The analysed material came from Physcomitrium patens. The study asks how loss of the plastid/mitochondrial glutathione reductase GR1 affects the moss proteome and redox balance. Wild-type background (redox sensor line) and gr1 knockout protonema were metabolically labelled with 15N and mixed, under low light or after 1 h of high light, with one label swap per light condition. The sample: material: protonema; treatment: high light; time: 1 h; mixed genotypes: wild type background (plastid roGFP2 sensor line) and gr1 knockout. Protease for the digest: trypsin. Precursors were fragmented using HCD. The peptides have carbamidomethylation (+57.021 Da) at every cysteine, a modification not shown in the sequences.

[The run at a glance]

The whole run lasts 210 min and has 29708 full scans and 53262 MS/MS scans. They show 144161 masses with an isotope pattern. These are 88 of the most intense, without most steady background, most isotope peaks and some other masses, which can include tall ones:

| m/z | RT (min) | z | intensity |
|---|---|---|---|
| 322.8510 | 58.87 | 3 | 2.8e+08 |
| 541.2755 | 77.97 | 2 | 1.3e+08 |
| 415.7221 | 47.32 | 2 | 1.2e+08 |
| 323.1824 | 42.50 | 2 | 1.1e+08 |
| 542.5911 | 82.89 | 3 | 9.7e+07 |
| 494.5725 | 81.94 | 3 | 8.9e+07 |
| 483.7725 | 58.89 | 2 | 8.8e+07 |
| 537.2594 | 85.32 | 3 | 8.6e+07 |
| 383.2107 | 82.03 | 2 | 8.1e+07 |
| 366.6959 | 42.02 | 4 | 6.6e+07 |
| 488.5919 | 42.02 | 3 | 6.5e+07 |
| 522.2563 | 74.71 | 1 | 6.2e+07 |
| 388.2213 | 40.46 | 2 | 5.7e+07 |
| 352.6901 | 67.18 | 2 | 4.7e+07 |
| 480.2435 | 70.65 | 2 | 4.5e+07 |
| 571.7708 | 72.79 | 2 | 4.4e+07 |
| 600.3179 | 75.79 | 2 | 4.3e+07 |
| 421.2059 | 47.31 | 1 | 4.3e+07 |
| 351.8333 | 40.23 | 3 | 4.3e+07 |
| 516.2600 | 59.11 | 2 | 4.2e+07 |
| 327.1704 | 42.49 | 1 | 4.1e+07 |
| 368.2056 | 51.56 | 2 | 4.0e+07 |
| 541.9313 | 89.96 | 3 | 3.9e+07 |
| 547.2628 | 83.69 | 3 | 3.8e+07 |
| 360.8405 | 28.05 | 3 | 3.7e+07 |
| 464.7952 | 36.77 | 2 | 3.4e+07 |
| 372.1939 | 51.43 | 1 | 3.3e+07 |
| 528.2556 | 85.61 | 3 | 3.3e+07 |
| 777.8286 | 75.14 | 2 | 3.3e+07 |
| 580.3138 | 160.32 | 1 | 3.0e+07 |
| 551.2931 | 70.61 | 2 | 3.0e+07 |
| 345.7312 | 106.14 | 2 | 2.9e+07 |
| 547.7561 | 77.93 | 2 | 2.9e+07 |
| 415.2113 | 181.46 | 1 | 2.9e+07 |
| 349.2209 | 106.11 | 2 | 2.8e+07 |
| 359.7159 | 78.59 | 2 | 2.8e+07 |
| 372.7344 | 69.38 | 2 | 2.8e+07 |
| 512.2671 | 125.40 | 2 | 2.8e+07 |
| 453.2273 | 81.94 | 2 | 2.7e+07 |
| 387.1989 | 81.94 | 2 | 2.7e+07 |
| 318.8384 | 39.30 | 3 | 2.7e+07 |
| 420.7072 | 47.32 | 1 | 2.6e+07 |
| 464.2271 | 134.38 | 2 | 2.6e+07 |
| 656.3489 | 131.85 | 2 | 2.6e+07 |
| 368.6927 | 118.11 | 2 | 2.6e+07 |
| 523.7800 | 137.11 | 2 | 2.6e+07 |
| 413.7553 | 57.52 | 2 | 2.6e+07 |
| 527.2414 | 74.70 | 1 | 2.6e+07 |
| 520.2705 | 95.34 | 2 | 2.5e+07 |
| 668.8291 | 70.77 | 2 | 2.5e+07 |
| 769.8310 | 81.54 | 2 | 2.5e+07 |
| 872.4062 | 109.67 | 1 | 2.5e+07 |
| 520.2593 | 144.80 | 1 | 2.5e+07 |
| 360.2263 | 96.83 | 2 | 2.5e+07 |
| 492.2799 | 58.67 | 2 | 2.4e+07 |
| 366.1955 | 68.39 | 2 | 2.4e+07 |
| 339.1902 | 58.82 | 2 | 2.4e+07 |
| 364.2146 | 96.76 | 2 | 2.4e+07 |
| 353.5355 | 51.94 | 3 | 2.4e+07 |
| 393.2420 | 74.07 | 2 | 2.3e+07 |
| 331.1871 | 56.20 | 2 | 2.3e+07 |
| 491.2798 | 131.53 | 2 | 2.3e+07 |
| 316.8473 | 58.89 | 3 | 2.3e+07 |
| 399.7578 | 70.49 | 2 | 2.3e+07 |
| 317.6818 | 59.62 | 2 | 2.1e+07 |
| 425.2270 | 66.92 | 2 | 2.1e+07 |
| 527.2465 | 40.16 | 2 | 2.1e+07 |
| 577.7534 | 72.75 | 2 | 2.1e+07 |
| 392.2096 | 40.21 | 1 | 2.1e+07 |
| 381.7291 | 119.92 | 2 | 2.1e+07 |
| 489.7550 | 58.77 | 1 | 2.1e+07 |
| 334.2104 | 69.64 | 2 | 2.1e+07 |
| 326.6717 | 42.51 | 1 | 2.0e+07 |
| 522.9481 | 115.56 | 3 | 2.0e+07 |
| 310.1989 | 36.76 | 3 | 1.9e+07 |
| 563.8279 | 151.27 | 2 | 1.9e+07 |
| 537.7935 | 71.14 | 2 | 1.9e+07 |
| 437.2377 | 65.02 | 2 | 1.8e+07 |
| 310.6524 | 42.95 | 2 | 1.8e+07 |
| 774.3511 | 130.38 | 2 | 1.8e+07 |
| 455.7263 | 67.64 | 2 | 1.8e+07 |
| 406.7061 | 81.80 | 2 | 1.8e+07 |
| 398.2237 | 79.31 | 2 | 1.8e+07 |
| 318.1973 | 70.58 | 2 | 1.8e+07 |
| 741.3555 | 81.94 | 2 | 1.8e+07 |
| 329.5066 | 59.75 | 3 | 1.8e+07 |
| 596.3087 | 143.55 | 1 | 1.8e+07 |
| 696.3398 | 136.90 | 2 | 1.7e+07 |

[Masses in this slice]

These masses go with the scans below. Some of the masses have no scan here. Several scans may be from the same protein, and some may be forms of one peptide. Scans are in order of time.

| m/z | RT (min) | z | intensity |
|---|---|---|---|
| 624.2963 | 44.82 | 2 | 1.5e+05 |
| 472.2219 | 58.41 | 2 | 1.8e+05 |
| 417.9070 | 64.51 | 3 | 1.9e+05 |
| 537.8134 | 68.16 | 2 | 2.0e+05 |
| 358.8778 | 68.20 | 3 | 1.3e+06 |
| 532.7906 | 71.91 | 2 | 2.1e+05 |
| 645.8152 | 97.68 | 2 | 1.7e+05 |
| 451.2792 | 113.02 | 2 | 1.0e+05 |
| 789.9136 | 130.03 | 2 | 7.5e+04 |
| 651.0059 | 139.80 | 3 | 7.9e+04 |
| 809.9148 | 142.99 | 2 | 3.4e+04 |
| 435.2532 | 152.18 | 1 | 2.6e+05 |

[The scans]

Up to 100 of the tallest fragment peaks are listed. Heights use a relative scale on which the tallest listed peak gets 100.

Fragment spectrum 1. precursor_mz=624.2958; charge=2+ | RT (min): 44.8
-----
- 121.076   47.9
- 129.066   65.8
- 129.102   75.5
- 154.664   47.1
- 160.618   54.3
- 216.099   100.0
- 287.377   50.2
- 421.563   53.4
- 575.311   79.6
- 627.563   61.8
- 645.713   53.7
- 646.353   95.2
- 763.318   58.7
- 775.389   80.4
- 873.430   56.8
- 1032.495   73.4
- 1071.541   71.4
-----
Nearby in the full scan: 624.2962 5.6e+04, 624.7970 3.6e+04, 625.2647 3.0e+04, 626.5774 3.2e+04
Plausible peptides:
- TNEQEAVETAR - 90%
From: UBC core domain-containing protein (LOC112287123, A9TIG8)
Fragment assignments: b2 = 216.10, y5 = 575.31, y6 = 646.35, y7 = 775.39, y9 = 1032.50

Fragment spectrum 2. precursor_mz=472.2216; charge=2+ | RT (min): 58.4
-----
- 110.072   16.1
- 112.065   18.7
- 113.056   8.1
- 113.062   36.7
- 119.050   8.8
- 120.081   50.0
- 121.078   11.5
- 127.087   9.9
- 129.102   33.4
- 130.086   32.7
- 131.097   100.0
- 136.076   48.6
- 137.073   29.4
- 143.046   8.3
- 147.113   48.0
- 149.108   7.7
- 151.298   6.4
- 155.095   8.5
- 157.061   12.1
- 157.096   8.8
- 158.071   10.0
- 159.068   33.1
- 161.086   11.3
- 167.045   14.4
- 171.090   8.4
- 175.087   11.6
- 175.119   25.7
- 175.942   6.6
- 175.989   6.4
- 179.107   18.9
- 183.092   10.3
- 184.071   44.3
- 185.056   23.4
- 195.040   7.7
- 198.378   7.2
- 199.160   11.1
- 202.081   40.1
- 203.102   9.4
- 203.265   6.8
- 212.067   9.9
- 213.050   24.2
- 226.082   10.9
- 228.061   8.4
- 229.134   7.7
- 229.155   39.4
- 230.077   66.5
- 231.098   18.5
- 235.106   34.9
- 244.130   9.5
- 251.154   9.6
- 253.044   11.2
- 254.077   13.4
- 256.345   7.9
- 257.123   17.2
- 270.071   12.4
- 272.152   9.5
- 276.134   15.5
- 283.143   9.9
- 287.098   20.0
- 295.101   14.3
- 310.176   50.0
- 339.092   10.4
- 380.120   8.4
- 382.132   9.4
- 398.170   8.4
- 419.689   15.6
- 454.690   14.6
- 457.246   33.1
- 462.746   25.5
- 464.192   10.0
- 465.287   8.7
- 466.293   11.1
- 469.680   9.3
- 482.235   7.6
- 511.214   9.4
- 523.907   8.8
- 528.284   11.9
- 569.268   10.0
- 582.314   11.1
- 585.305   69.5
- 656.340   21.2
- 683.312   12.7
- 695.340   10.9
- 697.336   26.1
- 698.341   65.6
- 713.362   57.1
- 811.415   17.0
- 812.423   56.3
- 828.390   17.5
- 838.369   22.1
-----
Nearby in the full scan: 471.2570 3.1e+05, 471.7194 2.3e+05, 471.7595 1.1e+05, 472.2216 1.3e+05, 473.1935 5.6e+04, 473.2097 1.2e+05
Plausible peptides:
- NDGAGAFYK via the M+1 peak - 99%
From: Uncoupling protein (LOC112278271, A9S7N9)
Fragment assignments: immonium F = 120.08, y1-H2O = 129.10, y1-NH3 = 130.09, immonium Y = 136.08, y1 = 147.11, a2 = 202.08, b2-H2O = 212.07, b2-NH3 = 213.05, b2 = 230.08, int GAGA = 257.12, b3-NH3 = 270.07, int GAF = 276.13, b3 = 287.10, y2 = 310.18, y3 = 457.25, y4 = 528.28, y5 = 585.31, y6 = 656.34, y7 = 713.36, y8 = 828.39

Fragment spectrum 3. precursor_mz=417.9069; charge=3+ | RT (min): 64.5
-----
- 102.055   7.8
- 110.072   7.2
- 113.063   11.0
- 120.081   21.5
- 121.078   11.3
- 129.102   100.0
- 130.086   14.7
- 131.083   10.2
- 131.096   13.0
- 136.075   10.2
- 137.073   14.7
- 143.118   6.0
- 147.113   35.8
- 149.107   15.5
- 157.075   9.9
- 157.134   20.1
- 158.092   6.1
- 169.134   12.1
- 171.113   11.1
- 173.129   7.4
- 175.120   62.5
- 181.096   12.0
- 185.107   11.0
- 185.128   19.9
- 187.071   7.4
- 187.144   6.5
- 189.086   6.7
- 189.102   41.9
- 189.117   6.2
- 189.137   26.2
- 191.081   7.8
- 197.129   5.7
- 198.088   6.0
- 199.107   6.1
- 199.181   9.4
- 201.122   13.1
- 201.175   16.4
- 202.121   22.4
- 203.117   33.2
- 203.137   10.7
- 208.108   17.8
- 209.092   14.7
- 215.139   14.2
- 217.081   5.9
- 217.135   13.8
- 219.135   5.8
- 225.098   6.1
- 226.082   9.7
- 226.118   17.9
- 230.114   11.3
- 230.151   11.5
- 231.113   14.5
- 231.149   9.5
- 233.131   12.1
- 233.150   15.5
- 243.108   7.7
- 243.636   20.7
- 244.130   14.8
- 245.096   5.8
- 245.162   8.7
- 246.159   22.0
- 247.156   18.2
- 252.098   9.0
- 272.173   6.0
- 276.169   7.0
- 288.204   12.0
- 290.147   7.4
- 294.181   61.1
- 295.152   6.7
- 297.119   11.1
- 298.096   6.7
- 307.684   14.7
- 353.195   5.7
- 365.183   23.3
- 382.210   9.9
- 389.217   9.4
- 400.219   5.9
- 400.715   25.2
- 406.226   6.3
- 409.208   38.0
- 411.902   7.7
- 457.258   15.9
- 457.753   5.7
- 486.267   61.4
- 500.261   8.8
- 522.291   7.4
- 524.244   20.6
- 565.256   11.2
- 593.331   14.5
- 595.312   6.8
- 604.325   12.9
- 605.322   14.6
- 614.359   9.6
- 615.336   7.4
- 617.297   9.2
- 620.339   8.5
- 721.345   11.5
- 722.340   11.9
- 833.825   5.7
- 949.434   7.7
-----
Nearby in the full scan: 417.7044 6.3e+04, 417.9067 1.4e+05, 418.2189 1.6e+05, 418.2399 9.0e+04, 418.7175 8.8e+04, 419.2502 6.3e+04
Plausible peptides:
- QPLLADKPVDR - 99%
From: Uncharacterized protein (LOC112285870, A0A2K1K8M0)
Fragment assignments: y1-NH3 = 158.09, y1 = 175.12, b2-H2O = 208.11, b2-NH3 = 209.09, b2 = 226.12, y4 2+ = 243.64, y2 = 290.15, y5 2+ = 307.68, y3 = 389.22, y7 2+ = 400.72, precursor-H2O 3+ = 411.90, y8 2+ = 457.26, y4 = 486.27, y5 = 614.36, b6-H2O = 620.34

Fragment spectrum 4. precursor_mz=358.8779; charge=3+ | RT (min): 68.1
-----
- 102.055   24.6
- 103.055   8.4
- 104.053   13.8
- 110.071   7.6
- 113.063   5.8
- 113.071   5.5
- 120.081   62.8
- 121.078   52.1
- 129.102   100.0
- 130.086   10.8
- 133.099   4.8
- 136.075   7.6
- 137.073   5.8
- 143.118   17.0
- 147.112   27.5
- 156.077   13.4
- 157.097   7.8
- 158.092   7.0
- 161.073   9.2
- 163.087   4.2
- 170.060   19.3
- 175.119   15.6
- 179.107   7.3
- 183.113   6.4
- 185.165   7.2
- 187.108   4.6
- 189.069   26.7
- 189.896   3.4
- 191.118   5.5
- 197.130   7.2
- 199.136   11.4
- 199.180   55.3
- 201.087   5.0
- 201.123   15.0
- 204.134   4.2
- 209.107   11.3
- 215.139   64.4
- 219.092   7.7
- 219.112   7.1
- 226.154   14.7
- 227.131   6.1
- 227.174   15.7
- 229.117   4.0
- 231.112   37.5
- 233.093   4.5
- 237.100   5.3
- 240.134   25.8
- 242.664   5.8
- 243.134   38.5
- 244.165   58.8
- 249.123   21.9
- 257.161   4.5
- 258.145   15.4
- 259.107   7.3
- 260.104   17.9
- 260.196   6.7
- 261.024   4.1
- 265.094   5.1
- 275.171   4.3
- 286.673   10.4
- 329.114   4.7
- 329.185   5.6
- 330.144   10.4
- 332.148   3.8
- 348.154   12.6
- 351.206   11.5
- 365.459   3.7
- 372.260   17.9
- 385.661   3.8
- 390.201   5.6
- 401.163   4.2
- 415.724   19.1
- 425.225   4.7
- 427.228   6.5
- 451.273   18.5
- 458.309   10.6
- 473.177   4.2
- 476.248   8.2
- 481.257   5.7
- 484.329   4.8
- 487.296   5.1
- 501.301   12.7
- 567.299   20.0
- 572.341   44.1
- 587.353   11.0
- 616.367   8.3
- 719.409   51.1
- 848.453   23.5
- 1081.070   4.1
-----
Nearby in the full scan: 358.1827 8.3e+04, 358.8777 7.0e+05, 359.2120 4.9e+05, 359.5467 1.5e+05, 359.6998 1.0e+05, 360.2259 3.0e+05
Plausible peptides:
- IIEFAEKPK - 99%
From: Glucose-1-phosphate adenylyltransferase (LOC112285008, A9RD31)
Fragment assignments: immonium E = 102.06, immonium F = 120.08, y1-H2O = 129.10, y1-NH3 = 130.09, y1 = 147.11, a2 = 199.18, y2-H2O = 226.15, b2 = 227.17, y2 = 244.17, y5 2+ = 286.67, int EFA-H2O = 330.14, int EFA = 348.15, y6-H2O 2+ = 351.21, y3 = 372.26, int IEF = 390.20, y7-H2O 2+ = 415.72, int FAEK = 476.25, y4 = 501.30, y5 = 572.34, y6 = 719.41, y7 = 848.45

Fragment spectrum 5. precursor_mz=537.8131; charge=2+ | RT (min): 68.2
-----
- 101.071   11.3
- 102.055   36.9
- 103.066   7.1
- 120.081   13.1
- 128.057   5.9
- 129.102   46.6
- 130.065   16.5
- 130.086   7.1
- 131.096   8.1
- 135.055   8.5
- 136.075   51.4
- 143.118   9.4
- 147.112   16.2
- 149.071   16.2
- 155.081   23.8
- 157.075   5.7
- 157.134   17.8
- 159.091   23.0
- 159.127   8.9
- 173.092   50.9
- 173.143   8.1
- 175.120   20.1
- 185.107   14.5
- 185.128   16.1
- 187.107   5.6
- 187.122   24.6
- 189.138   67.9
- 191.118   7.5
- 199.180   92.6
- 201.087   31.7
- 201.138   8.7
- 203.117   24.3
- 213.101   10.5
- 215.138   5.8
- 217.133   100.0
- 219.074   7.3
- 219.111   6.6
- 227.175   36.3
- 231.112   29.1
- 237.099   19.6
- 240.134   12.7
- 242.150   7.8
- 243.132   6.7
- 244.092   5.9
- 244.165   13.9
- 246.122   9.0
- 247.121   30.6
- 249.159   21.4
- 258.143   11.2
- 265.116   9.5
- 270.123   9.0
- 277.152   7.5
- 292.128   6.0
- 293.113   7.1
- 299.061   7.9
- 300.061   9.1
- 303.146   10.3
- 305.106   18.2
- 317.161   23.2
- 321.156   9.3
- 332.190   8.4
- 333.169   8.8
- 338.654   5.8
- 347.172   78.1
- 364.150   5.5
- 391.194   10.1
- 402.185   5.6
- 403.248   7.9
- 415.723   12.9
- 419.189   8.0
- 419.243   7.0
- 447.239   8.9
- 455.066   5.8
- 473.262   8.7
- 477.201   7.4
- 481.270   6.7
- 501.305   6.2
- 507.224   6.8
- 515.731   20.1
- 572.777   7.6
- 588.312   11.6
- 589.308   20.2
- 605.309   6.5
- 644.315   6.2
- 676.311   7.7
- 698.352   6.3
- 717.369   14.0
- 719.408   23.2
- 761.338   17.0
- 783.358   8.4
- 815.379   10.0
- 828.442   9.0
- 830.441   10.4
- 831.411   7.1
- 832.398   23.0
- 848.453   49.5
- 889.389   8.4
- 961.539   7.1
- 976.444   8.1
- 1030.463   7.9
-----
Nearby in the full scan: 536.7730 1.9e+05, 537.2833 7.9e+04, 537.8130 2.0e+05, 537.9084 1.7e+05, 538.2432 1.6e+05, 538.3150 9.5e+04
The same neutral mass as scan 4, in a different charge state and at about the same time. Shared peaks include scan 4's b2, y1, y2, y4, y6 and y7.
Plausible peptides:
- IIEFAEKPK - 98%
From: Glucose-1-phosphate adenylyltransferase (LOC112285008, A9RD31)
Fragment assignments: immonium E = 102.06, immonium F = 120.08, y1-H2O = 129.10, y1-NH3 = 130.09, y1 = 147.11, a2 = 199.18, b2 = 227.18, y4-H2O 2+ = 242.15, y2 = 244.17, y7-H2O 2+ = 415.72, y8 2+ = 481.27, y4 = 501.31, y6 = 719.41, y7-H2O = 830.44, y7 = 848.45, y8 = 961.54

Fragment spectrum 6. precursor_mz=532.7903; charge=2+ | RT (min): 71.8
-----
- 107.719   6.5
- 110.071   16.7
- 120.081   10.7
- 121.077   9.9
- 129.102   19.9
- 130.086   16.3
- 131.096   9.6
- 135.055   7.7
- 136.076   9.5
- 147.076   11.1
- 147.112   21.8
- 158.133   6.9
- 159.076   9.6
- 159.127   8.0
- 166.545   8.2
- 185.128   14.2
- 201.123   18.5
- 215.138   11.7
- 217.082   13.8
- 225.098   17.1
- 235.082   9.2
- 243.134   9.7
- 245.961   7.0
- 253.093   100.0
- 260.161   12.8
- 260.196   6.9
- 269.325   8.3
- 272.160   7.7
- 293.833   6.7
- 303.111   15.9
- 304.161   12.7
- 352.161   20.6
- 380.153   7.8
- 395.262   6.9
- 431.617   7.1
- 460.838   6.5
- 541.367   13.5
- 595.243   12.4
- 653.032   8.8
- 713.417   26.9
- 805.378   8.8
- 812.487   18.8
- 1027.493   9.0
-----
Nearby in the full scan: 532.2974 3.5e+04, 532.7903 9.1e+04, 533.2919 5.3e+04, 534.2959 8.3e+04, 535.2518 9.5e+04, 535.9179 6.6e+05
Plausible peptides:
- DHVGDAPLLK - 50%
- DHVGDAPLIK - 50%
The I/L forms fit the peaks equally well.
From: Uncoupling protein (LOC112278271, A9S7N9)
Fragment assignments (top candidate): immonium H = 110.07, y1-H2O = 129.10, y1-NH3 = 130.09, y1 = 147.11, a2 = 225.10, b2-H2O = 235.08, b2 = 253.09, y2 = 260.20, b3 = 352.16, int APLL = 395.26, y5 = 541.37, b6 = 595.24, y7 = 713.42, b8 = 805.38, y8 = 812.49

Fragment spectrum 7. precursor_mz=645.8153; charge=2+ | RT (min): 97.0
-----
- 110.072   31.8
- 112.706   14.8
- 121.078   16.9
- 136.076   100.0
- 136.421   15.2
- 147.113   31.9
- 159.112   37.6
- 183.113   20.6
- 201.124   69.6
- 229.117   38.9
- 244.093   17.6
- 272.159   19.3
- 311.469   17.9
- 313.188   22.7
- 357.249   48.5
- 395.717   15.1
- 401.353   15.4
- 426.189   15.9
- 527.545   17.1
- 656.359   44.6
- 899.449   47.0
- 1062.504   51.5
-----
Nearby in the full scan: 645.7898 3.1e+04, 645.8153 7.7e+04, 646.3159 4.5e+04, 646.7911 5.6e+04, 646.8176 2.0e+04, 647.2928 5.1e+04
Plausible peptides:
- EVYGGEPSDPLK - 90%
From: Uncharacterized protein (LOC112285870, A0A2K1K8M0)
Fragment assignments: immonium Y = 136.08, y1 = 147.11, a2 = 201.12, b2 = 229.12, int GGE = 244.09, y3 = 357.25, y6 = 656.36, y9 = 899.45, y10 = 1062.50

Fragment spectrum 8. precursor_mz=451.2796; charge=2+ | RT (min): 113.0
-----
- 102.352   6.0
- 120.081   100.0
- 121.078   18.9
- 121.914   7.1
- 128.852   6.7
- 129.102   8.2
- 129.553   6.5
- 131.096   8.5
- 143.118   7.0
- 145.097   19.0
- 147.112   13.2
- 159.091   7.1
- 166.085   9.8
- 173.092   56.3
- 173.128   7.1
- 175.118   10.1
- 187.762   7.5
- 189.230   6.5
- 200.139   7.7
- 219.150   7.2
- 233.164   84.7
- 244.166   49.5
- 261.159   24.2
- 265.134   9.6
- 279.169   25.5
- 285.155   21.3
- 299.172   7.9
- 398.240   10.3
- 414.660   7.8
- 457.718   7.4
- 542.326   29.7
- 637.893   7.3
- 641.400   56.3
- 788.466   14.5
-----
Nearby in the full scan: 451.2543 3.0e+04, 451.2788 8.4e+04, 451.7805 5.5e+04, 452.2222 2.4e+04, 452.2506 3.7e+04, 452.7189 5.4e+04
Plausible peptides:
- LFVGQLPK - 99%
From: RRM domain-containing protein (LOC112296135, A0A7I4BN16)
Fragment assignments: immonium F = 120.08, y1-H2O = 129.10, y1 = 147.11, a2 = 233.16, y2 = 244.17, b2 = 261.16, int VGQ = 285.16, int GQL = 299.17, int VGQL = 398.24, y5 = 542.33, y6 = 641.40, y7 = 788.47

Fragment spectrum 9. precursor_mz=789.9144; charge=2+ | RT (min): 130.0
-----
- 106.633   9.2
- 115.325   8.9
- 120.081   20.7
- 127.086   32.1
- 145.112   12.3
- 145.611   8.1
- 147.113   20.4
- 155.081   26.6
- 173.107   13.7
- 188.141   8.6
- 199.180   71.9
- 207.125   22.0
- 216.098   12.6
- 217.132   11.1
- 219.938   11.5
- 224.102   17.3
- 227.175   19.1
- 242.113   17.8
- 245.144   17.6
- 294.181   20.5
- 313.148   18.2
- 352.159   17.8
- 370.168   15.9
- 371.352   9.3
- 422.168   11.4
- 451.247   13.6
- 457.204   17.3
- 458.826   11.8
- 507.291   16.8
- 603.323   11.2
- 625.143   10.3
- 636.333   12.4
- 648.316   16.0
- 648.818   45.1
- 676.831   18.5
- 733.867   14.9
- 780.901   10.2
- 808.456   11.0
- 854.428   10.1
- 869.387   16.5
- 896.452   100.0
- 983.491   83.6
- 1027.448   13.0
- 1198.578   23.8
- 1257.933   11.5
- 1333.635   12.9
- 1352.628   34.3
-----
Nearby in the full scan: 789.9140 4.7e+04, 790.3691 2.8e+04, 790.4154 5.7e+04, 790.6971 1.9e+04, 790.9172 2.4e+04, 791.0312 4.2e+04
Plausible peptides:
- ILGPSQSPYEGGVFK - 99%
From: UBC core domain-containing protein (LOC112287123, A9TIG8)
Fragment assignments: immonium F = 120.08, int GP-CO = 127.09, y1 = 147.11, int GP = 155.08, a2 = 199.18, int SQ = 216.10, int GPS-H2O = 224.10, b2 = 227.18, int GPS = 242.11, y2 = 294.18, int PSQ = 313.15, y5 = 507.29, y6 = 636.33, y12 2+ = 648.32, y13 2+ = 676.83, precursor-H2O 2+ = 780.90, y8 = 896.45, y9 = 983.49, y11 = 1198.58, y13 = 1352.63

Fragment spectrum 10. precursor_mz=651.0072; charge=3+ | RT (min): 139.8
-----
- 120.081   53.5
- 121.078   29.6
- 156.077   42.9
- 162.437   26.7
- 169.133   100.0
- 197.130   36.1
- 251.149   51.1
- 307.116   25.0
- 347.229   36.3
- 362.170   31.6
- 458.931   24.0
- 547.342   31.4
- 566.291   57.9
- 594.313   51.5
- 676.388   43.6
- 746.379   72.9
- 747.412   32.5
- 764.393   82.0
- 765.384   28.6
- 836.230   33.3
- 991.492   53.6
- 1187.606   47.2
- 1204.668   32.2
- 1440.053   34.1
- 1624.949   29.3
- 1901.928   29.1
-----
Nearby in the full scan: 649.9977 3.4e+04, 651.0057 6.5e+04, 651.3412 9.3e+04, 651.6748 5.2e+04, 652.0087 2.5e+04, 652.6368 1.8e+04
Plausible peptides:
- LHLDSPTPVEDAESIVTK - 90%
From: PCI domain-containing protein (LOC112294881, A0A2K1J4L1)
Fragment assignments: int PV-CO = 169.13, int PV = 197.13, b2 = 251.15, y3 = 347.23, y5 = 547.34, b5 = 566.29, y11 2+ = 594.31, y6 = 676.39, b7-H2O = 746.38, y7 = 747.41, b7 = 764.39, y9 = 991.49, y11 = 1187.61

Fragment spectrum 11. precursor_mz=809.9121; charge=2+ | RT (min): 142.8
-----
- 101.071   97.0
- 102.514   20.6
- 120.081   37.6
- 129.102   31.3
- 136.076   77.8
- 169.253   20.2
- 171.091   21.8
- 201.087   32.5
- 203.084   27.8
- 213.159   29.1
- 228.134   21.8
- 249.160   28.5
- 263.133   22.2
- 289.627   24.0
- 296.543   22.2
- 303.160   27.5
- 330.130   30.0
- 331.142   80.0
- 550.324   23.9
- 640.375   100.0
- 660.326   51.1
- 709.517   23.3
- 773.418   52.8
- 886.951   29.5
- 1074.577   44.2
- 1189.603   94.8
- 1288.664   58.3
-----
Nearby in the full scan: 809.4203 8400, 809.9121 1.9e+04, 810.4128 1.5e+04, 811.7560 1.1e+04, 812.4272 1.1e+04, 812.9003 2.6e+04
Plausible peptides:
- AMQVDTTVLGLDAER - 90%
From: Glucose-1-phosphate adenylyltransferase (LOC112285008, A9RD31)
Fragment assignments: immonium Q = 101.07, b2 = 203.08, b3 = 331.14, y6 = 660.33, y7 = 773.42, y10 = 1074.58, y11 = 1189.60, y12 = 1288.66

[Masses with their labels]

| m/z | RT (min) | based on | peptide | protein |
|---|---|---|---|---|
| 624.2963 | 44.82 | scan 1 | TNEQEAVETAR | UBC core domain-containing protein (A9TIG8) |
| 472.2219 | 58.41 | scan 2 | NDGAGAFYK via the M+1 peak | Uncoupling protein (A9S7N9) |
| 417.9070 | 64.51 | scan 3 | QPLLADKPVDR | Uncharacterized protein (A0A2K1K8M0) |
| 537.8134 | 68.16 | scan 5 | IIEFAEKPK | Glucose-1-phosphate adenylyltransferase (A9RD31) |
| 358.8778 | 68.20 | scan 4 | IIEFAEKPK | Glucose-1-phosphate adenylyltransferase (A9RD31) |
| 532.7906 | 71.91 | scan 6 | DHVGDAPLLK (I or L uncertain) | Uncoupling protein (A9S7N9) |
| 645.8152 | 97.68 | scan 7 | EVYGGEPSDPLK | Uncharacterized protein (A0A2K1K8M0) |
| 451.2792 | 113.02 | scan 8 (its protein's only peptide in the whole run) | LFVGQLPK | RRM domain-containing protein (A0A7I4BN16) (rests on one peptide) |
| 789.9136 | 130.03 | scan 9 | ILGPSQSPYEGGVFK | UBC core domain-containing protein (A9TIG8) |
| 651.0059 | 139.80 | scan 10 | LHLDSPTPVEDAESIVTK | PCI domain-containing protein (A0A2K1J4L1) |
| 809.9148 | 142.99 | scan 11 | AMQVDTTVLGLDAER | Glucose-1-phosphate adenylyltransferase (A9RD31) |
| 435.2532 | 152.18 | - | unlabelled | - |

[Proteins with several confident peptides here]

- Scans 1 and 9: 2 peptides of UBC core domain-containing protein (LOC112287123, A9TIG8). These scans cover residues 45-59 and 137-147 of its 157 residues.
- Scans 2 and 6: 2 peptides of Uncoupling protein (LOC112278271, A9S7N9). These scans cover residues 111-120 and 267-275 of its 307 residues.
- Scans 3 and 7: 2 peptides of Uncharacterized protein (LOC112285870, A0A2K1K8M0). These scans cover residues 250-260 and 328-339 of its 532 residues.
- Scans 4, 5 and 11: 2 peptides of Glucose-1-phosphate adenylyltransferase (LOC112285008, A9RD31). These scans cover residues 267-275 and 281-295 of its 526 residues.